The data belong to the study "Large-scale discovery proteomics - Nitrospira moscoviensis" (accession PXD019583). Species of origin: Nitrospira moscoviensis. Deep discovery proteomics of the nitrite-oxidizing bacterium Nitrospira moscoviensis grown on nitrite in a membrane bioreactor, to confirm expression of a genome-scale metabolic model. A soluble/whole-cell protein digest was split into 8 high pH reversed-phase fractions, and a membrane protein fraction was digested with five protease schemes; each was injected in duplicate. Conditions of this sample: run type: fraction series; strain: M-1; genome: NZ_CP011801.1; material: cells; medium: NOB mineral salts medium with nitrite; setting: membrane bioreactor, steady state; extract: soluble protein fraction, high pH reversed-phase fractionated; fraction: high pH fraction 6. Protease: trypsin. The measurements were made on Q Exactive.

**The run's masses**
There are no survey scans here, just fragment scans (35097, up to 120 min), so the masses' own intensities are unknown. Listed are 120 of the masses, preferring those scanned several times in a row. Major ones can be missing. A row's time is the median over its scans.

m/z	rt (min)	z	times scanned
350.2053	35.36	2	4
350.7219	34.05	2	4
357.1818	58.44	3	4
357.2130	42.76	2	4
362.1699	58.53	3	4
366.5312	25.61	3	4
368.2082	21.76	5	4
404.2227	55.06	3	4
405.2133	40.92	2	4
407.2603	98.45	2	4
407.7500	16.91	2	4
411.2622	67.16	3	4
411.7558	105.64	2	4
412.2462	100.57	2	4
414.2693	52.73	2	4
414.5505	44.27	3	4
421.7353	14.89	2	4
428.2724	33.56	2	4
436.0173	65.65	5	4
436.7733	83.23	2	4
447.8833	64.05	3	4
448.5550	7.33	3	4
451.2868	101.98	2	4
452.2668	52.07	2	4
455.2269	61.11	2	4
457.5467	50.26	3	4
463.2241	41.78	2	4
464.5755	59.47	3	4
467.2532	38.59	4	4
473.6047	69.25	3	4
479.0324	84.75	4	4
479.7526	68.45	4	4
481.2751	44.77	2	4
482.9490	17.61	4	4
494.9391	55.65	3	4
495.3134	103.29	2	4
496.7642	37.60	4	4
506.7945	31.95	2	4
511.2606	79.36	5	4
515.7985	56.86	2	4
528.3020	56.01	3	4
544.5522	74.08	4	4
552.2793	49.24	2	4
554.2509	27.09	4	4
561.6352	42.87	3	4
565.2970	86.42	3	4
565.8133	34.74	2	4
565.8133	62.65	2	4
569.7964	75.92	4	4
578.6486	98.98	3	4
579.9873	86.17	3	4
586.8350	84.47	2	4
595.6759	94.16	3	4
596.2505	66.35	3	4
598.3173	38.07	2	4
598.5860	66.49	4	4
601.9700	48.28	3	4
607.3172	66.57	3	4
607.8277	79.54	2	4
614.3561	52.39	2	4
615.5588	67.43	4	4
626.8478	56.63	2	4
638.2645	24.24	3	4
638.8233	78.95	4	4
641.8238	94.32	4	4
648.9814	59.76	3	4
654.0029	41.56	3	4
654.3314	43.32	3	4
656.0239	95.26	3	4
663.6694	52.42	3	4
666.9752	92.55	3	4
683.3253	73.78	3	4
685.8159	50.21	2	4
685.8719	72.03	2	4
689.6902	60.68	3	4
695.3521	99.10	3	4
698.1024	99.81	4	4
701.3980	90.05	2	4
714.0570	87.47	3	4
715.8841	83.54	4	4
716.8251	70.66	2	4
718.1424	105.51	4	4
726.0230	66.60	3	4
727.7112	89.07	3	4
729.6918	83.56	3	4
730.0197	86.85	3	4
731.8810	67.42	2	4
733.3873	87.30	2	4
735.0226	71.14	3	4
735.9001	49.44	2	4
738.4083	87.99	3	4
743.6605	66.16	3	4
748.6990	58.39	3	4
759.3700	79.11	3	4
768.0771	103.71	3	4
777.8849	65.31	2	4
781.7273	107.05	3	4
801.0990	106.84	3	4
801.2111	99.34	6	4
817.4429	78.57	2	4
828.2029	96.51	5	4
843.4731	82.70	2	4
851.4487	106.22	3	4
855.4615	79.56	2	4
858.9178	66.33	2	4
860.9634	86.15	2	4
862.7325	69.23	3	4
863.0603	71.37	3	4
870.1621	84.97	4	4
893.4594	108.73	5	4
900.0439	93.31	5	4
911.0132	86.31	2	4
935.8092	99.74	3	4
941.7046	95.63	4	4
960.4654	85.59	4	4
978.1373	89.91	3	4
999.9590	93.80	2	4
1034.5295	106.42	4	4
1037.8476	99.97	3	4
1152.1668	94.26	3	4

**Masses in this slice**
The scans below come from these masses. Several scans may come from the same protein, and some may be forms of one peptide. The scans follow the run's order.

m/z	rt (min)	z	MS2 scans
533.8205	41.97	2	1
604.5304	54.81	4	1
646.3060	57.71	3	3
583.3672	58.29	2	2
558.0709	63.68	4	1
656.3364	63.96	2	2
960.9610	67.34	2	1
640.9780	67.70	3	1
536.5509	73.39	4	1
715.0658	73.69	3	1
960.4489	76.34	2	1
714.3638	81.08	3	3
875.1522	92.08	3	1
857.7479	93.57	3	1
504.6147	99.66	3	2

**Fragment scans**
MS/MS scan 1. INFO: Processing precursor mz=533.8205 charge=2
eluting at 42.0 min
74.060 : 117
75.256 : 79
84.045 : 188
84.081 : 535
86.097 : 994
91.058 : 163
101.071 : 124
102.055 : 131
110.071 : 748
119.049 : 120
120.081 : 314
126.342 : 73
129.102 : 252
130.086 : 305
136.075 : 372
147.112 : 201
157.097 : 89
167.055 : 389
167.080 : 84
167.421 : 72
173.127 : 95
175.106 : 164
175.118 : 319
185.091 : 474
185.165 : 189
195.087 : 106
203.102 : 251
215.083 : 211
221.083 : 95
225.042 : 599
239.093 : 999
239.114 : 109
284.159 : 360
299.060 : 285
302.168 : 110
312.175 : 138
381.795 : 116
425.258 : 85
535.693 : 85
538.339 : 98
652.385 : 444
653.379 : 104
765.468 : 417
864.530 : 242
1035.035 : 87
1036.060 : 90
Interpreted peaks: 175.118 [y1 +R], 312.175 [y2 +H], 425.258 [y3 +L], 538.339 [y4 +L], 652.385 [y5 +N], 765.468 [y6 +I], 864.530 [y7 +V], 203.102 [b2 +TT], 302.168 [b3 +V], 185.091 [b2-H2O], 284.159 [b3-H2O], 74.060 [a1], 175.106 [a2], 86.097 [L/I immonium], 110.071 [H immonium]
Sequences that fit:
- TTVINLLHR (prob. 99%)
Source protein: Lipid A export ATP-binding/permease protein MsbA (msbA, A0A0K2GHZ7)

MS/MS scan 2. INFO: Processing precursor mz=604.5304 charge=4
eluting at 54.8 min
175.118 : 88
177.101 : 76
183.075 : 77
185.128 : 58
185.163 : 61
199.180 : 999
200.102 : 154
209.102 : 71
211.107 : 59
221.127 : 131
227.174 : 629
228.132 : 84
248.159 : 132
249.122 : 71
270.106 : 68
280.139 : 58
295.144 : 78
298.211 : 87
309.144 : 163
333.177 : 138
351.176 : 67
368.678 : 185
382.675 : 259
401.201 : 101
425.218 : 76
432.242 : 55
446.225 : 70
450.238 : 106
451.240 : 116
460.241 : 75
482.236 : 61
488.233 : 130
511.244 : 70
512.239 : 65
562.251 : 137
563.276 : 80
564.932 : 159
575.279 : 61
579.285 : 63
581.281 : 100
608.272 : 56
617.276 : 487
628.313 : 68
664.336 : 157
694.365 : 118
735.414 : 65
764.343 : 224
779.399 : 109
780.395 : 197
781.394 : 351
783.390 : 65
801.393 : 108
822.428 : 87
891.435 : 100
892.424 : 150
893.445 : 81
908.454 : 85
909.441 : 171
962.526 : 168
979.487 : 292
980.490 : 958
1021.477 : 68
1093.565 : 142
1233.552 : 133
Interpreted peaks: 333.177 [y3 +GEK], 432.242 [y4 +V], 563.276 [y5 +M], 664.336 [y6 +T], 801.393 [y7 +H], 401.201 [y7²⁺], 1021.477 [y9 +GY], 511.244 [y9²⁺], 1233.552 [y11 +PD], 280.139 [b3 +AAH], 351.176 [b4 +A], 488.233 [b5 +H], 617.276 [b6 +E], 309.144 [b6²⁺], 764.343 [b7 +F], 382.675 [b7²⁺], 783.390 [y7-H2O], 608.272 [y11-H2O²⁺], 460.241 [a5], 270.106 [internal PDG]
Sequences that fit:
- AAHAHEFITGFPDGYHTMVGEK (prob. 99%)
Source protein: Lipid A export ATP-binding/permease protein MsbA (msbA, A0A0K2GHZ7)

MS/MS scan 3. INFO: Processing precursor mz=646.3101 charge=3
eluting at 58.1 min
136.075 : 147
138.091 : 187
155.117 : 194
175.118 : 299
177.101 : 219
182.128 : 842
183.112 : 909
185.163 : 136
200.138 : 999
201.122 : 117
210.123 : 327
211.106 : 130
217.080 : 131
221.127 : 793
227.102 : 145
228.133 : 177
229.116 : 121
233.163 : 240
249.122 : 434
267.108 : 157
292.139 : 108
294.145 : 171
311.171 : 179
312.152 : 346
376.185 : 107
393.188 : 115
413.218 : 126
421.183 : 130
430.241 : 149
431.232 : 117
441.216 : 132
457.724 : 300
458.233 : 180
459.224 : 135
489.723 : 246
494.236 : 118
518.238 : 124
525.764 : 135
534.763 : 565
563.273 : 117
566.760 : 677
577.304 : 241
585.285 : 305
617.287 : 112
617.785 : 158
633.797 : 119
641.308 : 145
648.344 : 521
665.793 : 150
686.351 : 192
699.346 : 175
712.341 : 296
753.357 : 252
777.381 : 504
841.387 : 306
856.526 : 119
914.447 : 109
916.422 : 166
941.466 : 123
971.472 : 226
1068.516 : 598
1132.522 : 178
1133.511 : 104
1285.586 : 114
Interpreted peaks: 175.118 [y1 +R], 393.188 [y3 +AM(+15.99)], 494.236 [y4 +T], 641.308 [y5 +F], 712.341 [y6 +A], 841.387 [y7 +E], 489.723 [y8²⁺ +H], 518.238 [y9²⁺ +G], 1132.522 [y10 +P], 566.760 [y10²⁺], 617.287 [y11²⁺ +T], 228.133 [b2 +QV], 430.241 [y4-CH4SO], 577.304 [y5-CH4SO], 648.344 [y6-CH4SO], 777.381 [y7-CH4SO], 914.447 [y8-CH4SO], 457.724 [y8-CH4SO²⁺], 971.472 [y9-CH4SO], 1068.516 [y10-CH4SO], 534.763 [y10-CH4SO²⁺], 585.285 [y11-CH4SO²⁺], 665.793 [y12-H2O²⁺], 210.123 [b2-H2O], 211.106 [b2-NH3], 311.171 [b3-H2O], 312.152 [b3-NH3], 458.233 [b4-H2O], 459.224 [b4-NH3], 686.351 [b6-H2O], 941.466 [b9-H2O], 200.138 [a2], 292.139 [internal PGH], 376.185 [internal FLD], 421.183 [internal PGHE], 617.785 [y11²⁺ M+1]
Sequences that fit:
- QVTFLDTPGHEAFTAM(+15.99)R (prob. 99%)
Source protein: Translation initiation factor IF-2 (infB, A0A0K2GJQ7)

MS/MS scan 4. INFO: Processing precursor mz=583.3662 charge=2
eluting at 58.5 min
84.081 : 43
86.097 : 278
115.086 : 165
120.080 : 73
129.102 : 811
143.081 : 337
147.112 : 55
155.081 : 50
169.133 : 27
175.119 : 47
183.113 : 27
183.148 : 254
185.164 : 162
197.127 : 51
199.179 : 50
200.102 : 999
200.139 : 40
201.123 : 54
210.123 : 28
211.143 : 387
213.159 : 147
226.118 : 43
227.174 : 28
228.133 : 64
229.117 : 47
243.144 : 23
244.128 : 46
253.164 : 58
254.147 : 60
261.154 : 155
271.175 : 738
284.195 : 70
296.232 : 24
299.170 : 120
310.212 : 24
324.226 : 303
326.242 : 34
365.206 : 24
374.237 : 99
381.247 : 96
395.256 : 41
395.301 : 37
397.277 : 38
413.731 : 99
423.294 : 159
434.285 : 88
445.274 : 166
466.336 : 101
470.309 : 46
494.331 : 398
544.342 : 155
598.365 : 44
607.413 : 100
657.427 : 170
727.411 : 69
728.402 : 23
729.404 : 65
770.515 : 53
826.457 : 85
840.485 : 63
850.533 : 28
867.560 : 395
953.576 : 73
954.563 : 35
Interpreted peaks: 147.112 [y1 +K], 261.154 [y2 +N], 374.237 [y3 +I], 445.274 [y4 +A], 544.342 [y5 +V], 657.427 [y6 +I], 770.515 [y7 +L], 867.560 [y8 +P], 434.285 [y8²⁺], 143.081 [b2 +AA], 200.102 [b3 +G], 299.170 [b4 +V], 129.102 [y1-H2O], 243.144 [y2-H2O], 244.128 [y2-NH3], 850.533 [y8-NH3], 115.086 [a2], 271.175 [a4], 228.133 [internal AGV], 254.147 [internal GVP], 284.195 [internal IVA], 310.212 [internal VPL], 324.226 [internal PLI], 326.242 [internal LIV], 397.277 [internal LIVA], 423.294 [internal VPLI], 494.331 [internal PLIVA], 607.413 [internal PLIVAI], 84.081 [K-NH3 immonium], 86.097 [L/I immonium]
Sequences that fit:
- AAGVPLIVAINK (prob. 99%)
Source protein: Translation initiation factor IF-2 (infB, A0A0K2GJQ7)

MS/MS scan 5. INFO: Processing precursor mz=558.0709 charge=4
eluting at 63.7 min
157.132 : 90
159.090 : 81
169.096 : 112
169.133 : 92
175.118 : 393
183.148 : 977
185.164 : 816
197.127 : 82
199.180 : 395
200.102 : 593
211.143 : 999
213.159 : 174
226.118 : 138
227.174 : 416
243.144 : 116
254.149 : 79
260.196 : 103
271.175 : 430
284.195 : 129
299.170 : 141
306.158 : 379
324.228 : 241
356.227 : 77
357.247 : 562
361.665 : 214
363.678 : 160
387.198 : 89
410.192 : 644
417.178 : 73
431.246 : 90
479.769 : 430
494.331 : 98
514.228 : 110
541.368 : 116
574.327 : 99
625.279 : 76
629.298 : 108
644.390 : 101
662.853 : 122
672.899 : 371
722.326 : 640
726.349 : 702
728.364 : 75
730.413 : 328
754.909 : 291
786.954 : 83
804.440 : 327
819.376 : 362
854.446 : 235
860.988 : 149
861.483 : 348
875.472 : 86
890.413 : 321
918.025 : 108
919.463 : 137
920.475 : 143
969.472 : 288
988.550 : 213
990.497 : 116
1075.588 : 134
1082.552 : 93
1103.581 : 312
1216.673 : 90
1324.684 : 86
Relative to scan 4, the neutral mass is about 1063.54 Da heavier. Recurring here: that scan's b3 and b4. Shifted by that mass: that scan's y2 to 1324.684 (y12 here).
Interpreted peaks: 175.118 [y1 +R], 387.198 [y3 +PD], 629.298 [y6 +GAN], 726.349 [y7 +P], 363.678 [y7²⁺], 854.446 [y8 +K], 969.472 [y9 +D], 1082.552 [y10 +I], 1324.684 [y12 +NK], 662.853 [y12²⁺], 754.909 [y14²⁺ +AI], 804.440 [y15²⁺ +V], 860.988 [y16²⁺ +I], 574.327 [y16³⁺], 200.102 [b3 +AAG], 299.170 [b4 +V], 271.175 [a4], 226.118 [internal PGA], 254.149 [internal GVP], 284.195 [internal IVA], 324.228 [internal PLI], 356.227 [internal INK], 494.331 [internal PLIVA]
Sequences that fit:
- AAGVPLIVAINKIDKPGANPDR (prob. 99%)
Source protein: Translation initiation factor IF-2 (infB, A0A0K2GJQ7)

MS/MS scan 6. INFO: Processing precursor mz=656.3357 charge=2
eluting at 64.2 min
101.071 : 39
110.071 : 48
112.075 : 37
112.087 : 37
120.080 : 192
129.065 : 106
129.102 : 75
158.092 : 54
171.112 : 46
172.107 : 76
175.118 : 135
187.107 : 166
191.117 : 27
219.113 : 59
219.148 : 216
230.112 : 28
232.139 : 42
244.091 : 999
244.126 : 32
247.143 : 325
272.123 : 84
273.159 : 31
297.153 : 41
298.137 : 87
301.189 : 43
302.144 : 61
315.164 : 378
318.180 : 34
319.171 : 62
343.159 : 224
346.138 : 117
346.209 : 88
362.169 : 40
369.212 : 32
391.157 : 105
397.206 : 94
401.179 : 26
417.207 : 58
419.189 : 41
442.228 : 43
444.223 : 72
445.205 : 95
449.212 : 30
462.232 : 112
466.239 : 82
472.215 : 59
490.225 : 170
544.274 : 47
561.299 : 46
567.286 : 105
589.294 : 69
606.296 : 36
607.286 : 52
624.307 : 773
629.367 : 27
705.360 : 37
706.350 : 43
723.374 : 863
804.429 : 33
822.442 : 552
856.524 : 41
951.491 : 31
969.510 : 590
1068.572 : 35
Interpreted peaks: 175.118 [y1 +R], 232.139 [y2 +G], 319.171 [y3 +S], 466.239 [y4 +F], 567.286 [y5 +T], 624.307 [y6 +G], 723.374 [y7 +V], 822.442 [y8 +V], 969.510 [y9 +F], 1068.572 [y10 +V], 129.065 [b2 +AG], 244.091 [b3 +D], 343.159 [b4 +V], 490.225 [b5 +F], 589.294 [b6 +V], 158.092 [y1-NH3], 302.144 [y3-NH3], 449.212 [y4-NH3], 606.296 [y6-H2O], 607.286 [y6-NH3], 705.360 [y7-H2O], 706.350 [y7-NH3], 804.429 [y8-H2O], 951.491 [y9-H2O], 472.215 [b5-H2O], 101.071 [a2], 315.164 [a4], 462.232 [a5], 561.299 [a6], 219.148 [internal VF-CO], 247.143 [internal VF], 272.123 [internal GDV], 346.209 [internal VFV], 362.169 [internal DVF], 419.189 [internal GDVF], 112.087 [R-NH3 immonium], 120.080 [F immonium]
Sequences that fit:
- AGDVFVVGTFSGR (prob. 99%)
Source protein: Translation initiation factor IF-2 (infB, A0A0K2GJQ7)

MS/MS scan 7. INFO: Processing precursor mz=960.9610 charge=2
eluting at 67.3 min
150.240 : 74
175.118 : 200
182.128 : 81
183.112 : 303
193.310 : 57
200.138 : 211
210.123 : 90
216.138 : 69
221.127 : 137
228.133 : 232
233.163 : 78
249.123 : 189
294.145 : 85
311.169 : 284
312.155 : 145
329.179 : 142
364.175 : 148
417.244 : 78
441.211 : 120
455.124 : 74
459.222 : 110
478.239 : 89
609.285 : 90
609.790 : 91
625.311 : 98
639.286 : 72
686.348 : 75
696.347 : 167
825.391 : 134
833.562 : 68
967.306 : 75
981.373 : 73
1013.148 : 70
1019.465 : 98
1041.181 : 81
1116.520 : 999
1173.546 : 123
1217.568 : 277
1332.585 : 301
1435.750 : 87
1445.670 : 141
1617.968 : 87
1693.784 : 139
Compared with scan 3, the neutral mass is about 16.00 Da lighter. Shared peaks include scan 3's b2 and y1. Moved by the same mass: scan 3's y4 to 478.239, y5 to 625.311, y6 to 696.347, y7 to 825.391, y10 to 1116.520.
Interpreted peaks: 175.118 [y1 +R], 478.239 [y4 +TAM], 625.311 [y5 +F], 696.347 [y6 +A], 825.391 [y7 +E], 1019.465 [y9 +GH], 1116.520 [y10 +P], 1217.568 [y11 +T], 609.285 [y11²⁺], 1332.585 [y12 +D], 1445.670 [y13 +L], 1693.784 [y15 +TF], 228.133 [b2 +QV], 329.179 [b3 +T], 210.123 [b2-H2O], 311.169 [b3-H2O], 312.155 [b3-NH3], 459.222 [b4-NH3], 686.348 [b6-H2O], 200.138 [a2], 221.127 [internal TF-CO], 249.123 [internal TF], 639.286 [internal PGHEAF], 609.790 [y11²⁺ M+1]
Sequences that fit:
- QVTFLDTPGHEAFTAMR (prob. 99%)
Source protein: Translation initiation factor IF-2 (infB, A0A0K2GJQ7)

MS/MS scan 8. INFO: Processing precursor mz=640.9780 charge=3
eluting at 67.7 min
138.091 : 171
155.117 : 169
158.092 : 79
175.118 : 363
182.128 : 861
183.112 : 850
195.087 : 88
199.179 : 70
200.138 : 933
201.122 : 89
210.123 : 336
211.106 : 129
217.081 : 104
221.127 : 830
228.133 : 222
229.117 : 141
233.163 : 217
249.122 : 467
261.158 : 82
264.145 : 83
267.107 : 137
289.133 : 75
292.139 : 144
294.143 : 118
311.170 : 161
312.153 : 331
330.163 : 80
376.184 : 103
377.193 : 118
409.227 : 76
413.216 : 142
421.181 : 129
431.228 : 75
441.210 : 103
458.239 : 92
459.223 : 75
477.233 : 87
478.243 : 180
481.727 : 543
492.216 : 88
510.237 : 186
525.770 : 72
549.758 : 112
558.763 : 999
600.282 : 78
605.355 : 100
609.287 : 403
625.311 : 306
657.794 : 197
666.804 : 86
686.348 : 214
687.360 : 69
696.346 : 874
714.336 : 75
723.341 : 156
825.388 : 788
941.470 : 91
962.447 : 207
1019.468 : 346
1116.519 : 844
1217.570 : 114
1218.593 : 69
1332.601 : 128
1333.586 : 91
The same neutral mass as scan 7, in a different charge state and at about the same time. Shared peaks include scan 7's y5, y6, y7, y9, y10, y11, y11²⁺ and y12.
Interpreted peaks: 175.118 [y1 +R], 377.193 [y3 +AM], 478.243 [y4 +T], 625.311 [y5 +F], 696.346 [y6 +A], 825.388 [y7 +E], 962.447 [y8 +H], 481.727 [y8²⁺], 1019.468 [y9 +G], 510.237 [y9²⁺], 1116.519 [y10 +P], 558.763 [y10²⁺], 1217.570 [y11 +T], 609.287 [y11²⁺], 1332.601 [y12 +D], 666.804 [y12²⁺], 723.341 [y13²⁺ +L], 228.133 [b2 +QV], 158.092 [y1-NH3], 289.133 [y2-NH3], 549.758 [y10-H2O²⁺], 600.282 [y11-H2O²⁺], 657.794 [y12-H2O²⁺], 714.336 [y13-H2O²⁺], 210.123 [b2-H2O], 211.106 [b2-NH3], 311.170 [b3-H2O], 312.153 [b3-NH3], 458.239 [b4-H2O], 459.223 [b4-NH3], 686.348 [b6-H2O], 941.470 [b9-H2O], 200.138 [a2], 183.112 [internal VT-H2O], 195.087 [internal GH], 201.122 [internal VT], 217.081 [internal DT], 221.127 [internal TF-CO], 229.117 [internal LD], 233.163 [internal FL-CO], 249.122 [internal TF], 261.158 [internal FL], 267.107 [internal HE], 292.139 [internal PGH], 330.163 [internal LDT], 376.184 [internal FLD], 421.181 [internal PGHE], 477.233 [internal TFLD], 492.216 [internal PGHEA]
Sequences that fit:
- QVTFLDTPGHEAFTAMR (prob. 99%)
Source protein: Translation initiation factor IF-2 (infB, A0A0K2GJQ7)

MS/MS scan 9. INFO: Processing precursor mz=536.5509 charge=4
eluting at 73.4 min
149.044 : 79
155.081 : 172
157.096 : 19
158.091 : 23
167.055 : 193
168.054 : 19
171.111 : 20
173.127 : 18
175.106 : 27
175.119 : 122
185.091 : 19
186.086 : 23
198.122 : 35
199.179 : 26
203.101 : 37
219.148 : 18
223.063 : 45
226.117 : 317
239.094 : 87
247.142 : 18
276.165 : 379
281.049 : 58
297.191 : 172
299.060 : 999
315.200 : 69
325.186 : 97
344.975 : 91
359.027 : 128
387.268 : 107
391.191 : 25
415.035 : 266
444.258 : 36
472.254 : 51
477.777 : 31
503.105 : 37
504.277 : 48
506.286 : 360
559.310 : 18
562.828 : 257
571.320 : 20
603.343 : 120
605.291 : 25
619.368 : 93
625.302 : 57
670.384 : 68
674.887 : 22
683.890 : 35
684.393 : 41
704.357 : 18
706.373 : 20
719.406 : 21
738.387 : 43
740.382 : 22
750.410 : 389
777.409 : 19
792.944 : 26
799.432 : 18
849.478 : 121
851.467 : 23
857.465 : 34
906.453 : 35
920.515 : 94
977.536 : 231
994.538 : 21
Interpreted peaks: 175.119 [y1 +R], 387.268 [y3 +IV], 670.384 [y6 +PAD], 276.165 [y7³⁺ +R], 477.777 [y8²⁺ +Q], 506.286 [y9²⁺ +G], 562.828 [y10²⁺ +I], 619.368 [y11²⁺ +L], 683.890 [y12²⁺ +E], 719.406 [y13²⁺ +A], 792.944 [y14²⁺ +F], 857.465 [y15²⁺ +E], 203.101 [b2 +TT], 559.310 [b5 +VKE], 706.373 [b6 +F], 777.409 [b7 +A], 906.453 [b8 +E], 158.091 [y1-NH3], 994.538 [y9-NH3], 674.887 [y12-H2O²⁺], 185.091 [b2-H2O], 175.106 [a2], 504.277 [internal VKEF], 684.393 [y12²⁺ M+1]
Sequences that fit:
- TTVKEFAELIGQRPADIVR (prob. 99%)
Source protein: Translation initiation factor IF-2 (infB, A0A0K2GJQ7)

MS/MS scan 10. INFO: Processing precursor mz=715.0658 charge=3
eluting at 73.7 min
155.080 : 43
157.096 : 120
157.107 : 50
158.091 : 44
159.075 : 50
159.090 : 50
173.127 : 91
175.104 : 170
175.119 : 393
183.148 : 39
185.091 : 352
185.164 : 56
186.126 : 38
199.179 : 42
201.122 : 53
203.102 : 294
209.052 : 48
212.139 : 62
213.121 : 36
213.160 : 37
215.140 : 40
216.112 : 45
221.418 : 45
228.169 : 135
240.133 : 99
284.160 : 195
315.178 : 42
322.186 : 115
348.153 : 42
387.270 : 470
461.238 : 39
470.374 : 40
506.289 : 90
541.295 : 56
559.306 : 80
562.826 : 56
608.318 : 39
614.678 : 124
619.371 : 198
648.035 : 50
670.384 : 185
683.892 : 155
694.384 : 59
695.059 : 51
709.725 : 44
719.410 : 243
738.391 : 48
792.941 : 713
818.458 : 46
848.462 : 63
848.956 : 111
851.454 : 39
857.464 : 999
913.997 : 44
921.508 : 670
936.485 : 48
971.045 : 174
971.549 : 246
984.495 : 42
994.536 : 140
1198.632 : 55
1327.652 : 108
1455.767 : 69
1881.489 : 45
Same neutral mass as scan 9, at another charge and at about the same time. Recurring here: that scan's y6, y9²⁺, y10²⁺, y11²⁺, y12²⁺, y13²⁺, y14²⁺ and y15²⁺.
Interpreted peaks: 175.119 [y1 +R], 387.270 [y3 +IV], 670.384 [y6 +PAD], 506.289 [y9²⁺ +GQR], 562.826 [y10²⁺ +I], 619.371 [y11²⁺ +L], 683.892 [y12²⁺ +E], 719.410 [y13²⁺ +A], 792.941 [y14²⁺ +F], 857.464 [y15²⁺ +E], 921.508 [y16²⁺ +K], 614.678 [y16³⁺], 971.045 [y17²⁺ +V], 203.102 [b2 +TT], 559.306 [b5 +VKE], 157.107 [y1-H2O], 158.091 [y1-NH3], 994.536 [y9-NH3], 848.462 [y15-H2O²⁺], 848.956 [y15-NH3²⁺], 185.091 [b2-H2O], 284.160 [b3-H2O], 541.295 [b5-H2O], 175.104 [a2], 173.127 [internal TV-CO], 185.164 [internal IV-CO], 201.122 [internal TV], 213.160 [internal IV], 228.169 [internal VK], 348.153 [internal EFA], 461.238 [internal FAEL], 971.549 [y17²⁺ M+1]
Sequences that fit:
- TTVKEFAELIGQRPADIVR (prob. 99%)
Source protein: Translation initiation factor IF-2 (infB, A0A0K2GJQ7)

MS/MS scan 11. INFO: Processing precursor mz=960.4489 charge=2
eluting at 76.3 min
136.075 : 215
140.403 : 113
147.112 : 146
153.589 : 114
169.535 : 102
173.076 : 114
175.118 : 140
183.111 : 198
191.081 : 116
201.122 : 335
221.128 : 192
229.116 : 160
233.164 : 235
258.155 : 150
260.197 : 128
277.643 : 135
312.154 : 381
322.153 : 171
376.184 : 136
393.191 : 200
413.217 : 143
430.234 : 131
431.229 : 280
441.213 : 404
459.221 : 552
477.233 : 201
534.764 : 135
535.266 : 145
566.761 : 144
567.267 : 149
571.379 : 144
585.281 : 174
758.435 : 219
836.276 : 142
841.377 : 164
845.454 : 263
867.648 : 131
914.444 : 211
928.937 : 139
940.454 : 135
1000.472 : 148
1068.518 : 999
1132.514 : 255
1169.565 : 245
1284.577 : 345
Relative to scan 3, the neutral mass is about 17.03 Da lighter. Recurring here: scan 3's y1, y3, y7, y10 and y10²⁺.
Interpreted peaks: 175.118 [y1 +R], 322.153 [y2 +M(+15.99)], 393.191 [y3 +A], 841.377 [y7], 1132.514 [y10 +PGH], 566.761 [y10²⁺], 312.154 [b3 +(-17.03)-QVT], 459.221 [b4 +F], 258.155 [y2-CH4SO], 914.444 [y8-CH4SO], 1068.518 [y10-CH4SO], 534.764 [y10-CH4SO²⁺], 1169.565 [y11-CH4SO], 441.213 [b4-H2O], 183.111 [a2], 431.229 [a4], 376.184 [internal FLD], 477.233 [internal TFLD], 535.266 [y10-CH4SO²⁺ M+1], 567.267 [y10²⁺ M+1]
Sequences that fit:
- (-17.03)-QVTFLDTPGHEAFTAM(+15.99)R (prob. 90%)
Source protein: Translation initiation factor IF-2 (infB, A0A0K2GJQ7)

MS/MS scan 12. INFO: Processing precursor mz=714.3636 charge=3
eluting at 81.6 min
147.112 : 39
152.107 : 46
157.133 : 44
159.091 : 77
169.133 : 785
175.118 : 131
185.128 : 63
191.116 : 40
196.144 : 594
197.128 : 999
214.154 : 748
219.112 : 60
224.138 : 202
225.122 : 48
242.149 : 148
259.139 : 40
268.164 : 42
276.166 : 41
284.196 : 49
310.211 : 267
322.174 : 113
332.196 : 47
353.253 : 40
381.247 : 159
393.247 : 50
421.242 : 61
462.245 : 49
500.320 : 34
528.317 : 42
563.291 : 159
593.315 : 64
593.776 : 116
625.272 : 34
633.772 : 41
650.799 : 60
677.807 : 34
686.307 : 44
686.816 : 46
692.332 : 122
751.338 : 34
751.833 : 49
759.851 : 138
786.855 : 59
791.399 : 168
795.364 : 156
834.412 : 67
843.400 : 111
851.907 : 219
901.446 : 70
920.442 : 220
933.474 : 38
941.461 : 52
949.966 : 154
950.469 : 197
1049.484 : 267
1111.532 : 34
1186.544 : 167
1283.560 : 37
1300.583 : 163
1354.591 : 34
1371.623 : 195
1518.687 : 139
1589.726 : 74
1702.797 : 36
Interpreted peaks: 175.118 [y1 +R], 276.166 [y2 +T], 462.245 [y3 +W], 563.291 [y4 +T], 692.332 [y5 +E], 791.399 [y6 +V], 920.442 [y7 +E], 1049.484 [y8 +E], 1186.544 [y9 +H], 593.776 [y9²⁺], 1300.583 [y10 +N], 650.799 [y10²⁺], 1371.623 [y11 +A], 686.307 [y11²⁺], 1518.687 [y12 +F], 759.851 [y12²⁺], 1589.726 [y13 +A], 795.364 [y13²⁺], 1702.797 [y14 +L], 851.907 [y14²⁺], 901.446 [y15²⁺ +V], 949.966 [y16²⁺ +P], 242.149 [b2 +QL], 259.139 [y2-NH3], 1283.560 [y10-NH3], 1354.591 [y11-NH3], 677.807 [y11-NH3²⁺], 751.338 [y12-NH3²⁺], 786.855 [y13-NH3²⁺], 843.400 [y14-NH3²⁺], 941.461 [y16-NH3²⁺], 224.138 [b2-H2O], 225.122 [b2-NH3], 322.174 [b3-NH3], 421.242 [b4-NH3], 214.154 [a2], 157.133 [internal LA-CO], 169.133 [internal PV-CO], 185.128 [internal LA], 191.116 [internal AF-CO], 197.128 [internal PV], 219.112 [internal AF], 284.196 [internal VLA], 310.211 [internal LPV], 332.196 [internal LAF], 381.247 [internal PVLA], 528.317 [internal PVLAF], 159.091 [W immonium], 751.833 [y12-NH3²⁺ M+1], 950.469 [y16²⁺ M+1]
Sequences that fit:
- QLPVLAFANHEEVETWTR at M+1 (prob. 90%)
Source protein: Response regulatory domain-containing protein (NITMOv2_0945, A0A0K2G929)

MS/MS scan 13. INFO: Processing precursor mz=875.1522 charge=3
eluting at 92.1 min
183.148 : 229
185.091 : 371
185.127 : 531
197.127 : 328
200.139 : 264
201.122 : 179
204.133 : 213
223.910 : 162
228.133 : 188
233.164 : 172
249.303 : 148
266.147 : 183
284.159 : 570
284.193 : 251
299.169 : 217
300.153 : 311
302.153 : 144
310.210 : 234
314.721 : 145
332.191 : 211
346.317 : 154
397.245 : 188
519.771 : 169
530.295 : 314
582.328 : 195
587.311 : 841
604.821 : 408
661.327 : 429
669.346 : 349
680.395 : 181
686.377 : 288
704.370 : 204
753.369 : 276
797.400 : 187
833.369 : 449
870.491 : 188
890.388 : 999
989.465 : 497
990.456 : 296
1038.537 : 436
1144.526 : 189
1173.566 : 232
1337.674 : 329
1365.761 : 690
Interpreted peaks: 204.133 [y2 +GK], 332.191 [y4 +GA], 530.295 [y6 +PT], 587.311 [y7 +G], 686.377 [y8 +V], 870.491 [y10 +AL], 1365.761 [y15], 185.091 [b2 +SP], 284.159 [b3 +V], 397.245 [b4 +L], 582.328 [b6 +AN], 669.346 [y8-NH3], 266.147 [b3-H2O], 284.193 [internal VLA], 299.169 [internal LAN], 300.153 [internal GEL], 310.210 [internal PVL]
Sequences that fit:
- SPVLANLSFEAKPGELVALVGPTGAGK at M+1 (prob. 90%)
Source protein: Lipid A export ATP-binding/permease protein MsbA (msbA, A0A0K2GHZ7)

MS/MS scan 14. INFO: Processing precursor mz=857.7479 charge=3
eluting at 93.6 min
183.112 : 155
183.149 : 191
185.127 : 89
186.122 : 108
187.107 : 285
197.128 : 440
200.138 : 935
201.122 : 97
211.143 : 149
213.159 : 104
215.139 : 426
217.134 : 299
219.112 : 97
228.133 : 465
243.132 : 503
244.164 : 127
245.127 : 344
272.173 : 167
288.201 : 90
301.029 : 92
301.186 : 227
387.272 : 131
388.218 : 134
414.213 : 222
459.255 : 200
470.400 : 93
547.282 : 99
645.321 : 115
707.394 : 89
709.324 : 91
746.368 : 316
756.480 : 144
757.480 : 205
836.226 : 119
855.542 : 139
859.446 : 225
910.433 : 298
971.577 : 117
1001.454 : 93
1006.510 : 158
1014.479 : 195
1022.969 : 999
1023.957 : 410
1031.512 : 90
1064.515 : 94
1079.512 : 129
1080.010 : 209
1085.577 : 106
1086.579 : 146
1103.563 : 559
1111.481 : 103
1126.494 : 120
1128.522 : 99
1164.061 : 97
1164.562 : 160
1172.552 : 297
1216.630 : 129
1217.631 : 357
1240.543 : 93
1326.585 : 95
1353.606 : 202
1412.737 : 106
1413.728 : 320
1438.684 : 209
Interpreted peaks: no ion series assigned
Sequences that fit: unidentified

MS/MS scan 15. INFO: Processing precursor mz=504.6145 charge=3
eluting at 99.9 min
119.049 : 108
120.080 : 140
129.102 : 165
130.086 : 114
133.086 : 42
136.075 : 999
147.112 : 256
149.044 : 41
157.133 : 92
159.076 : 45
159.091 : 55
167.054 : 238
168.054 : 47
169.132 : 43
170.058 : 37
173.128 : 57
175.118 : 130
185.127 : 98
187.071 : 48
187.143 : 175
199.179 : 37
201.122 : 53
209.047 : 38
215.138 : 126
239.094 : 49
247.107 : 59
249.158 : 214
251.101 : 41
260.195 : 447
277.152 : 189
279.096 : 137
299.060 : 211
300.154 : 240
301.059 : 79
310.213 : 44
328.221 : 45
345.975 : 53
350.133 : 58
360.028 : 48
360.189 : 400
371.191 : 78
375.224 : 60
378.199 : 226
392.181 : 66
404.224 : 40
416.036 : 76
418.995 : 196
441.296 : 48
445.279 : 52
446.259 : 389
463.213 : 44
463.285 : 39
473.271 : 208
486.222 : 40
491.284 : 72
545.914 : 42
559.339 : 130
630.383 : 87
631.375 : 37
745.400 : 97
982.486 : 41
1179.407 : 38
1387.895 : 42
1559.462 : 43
Interpreted peaks: 147.112 [y1 +K], 260.195 [y2 +I], 375.224 [y3 +D], 446.259 [y4 +A], 559.339 [y5 +I], 630.383 [y6 +A], 745.400 [y7 +D], 277.152 [b2 +LY], 378.199 [b3 +T], 491.284 [b4 +I], 129.102 [y1-H2O], 130.086 [y1-NH3], 360.189 [b3-H2O], 473.271 [b4-H2O], 249.158 [a2], 157.133 [internal AI-CO], 159.076 [internal DA-CO], 185.127 [internal AI], 187.071 [internal DA], 187.143 [internal TI-CO], 215.138 [internal TI], 251.101 [internal YD-CO], 279.096 [internal YD], 300.154 [internal DAI], 310.213 [internal TII-H2O], 328.221 [internal TII], 350.133 [internal YDA], 371.191 [internal DAIA], 392.181 [internal IYD], 463.213 [internal IYDA], 136.075 [Y immonium]
Sequences that fit:
- LYTIIYDAIADIK (prob. 99%)
Source protein: Translation initiation factor IF-2 (infB, A0A0K2GJQ7)

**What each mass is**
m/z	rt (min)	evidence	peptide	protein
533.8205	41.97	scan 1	TTVINLLHR	msbA
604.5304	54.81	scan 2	AAHAHEFITGFPDGYHTMVGEK	msbA
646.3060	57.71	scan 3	QVTFLDTPGHEAFTAM(+15.99)R	infB
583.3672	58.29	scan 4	AAGVPLIVAINK	infB
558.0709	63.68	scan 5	AAGVPLIVAINKIDKPGANPDR	infB
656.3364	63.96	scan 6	AGDVFVVGTFSGR	infB
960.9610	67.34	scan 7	QVTFLDTPGHEAFTAMR	infB
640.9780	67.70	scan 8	QVTFLDTPGHEAFTAMR	infB
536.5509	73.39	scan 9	TTVKEFAELIGQRPADIVR	infB
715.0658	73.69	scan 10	TTVKEFAELIGQRPADIVR	infB
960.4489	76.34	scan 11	(-17.03)-QVTFLDTPGHEAFTAM(+15.99)R	infB
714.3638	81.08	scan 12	QLPVLAFANHEEVETWTR at M+1	Response regulatory domain-containing protein (A0A0K2G929)
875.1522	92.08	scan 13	SPVLANLSFEAKPGELVALVGPTGAGK at M+1	msbA
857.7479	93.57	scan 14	not assigned	-
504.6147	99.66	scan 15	LYTIIYDAIADIK	infB

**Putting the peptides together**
- Scans 1, 2 and 13: 3 peptides of Lipid A export ATP-binding/permease protein MsbA (msbA, A0A0K2GHZ7). These scans cover residues 331-366 and 430-451 of its 562 residues.
- Scans 3, 4, 5, 6, 7, 8, 9, 10, 11 and 15: 6 peptides of Translation initiation factor IF-2 (infB, A0A0K2GJQ7). These scans cover residues 262-280, 387-403, 436-457, 541-553 and 715-727 of its 838 residues.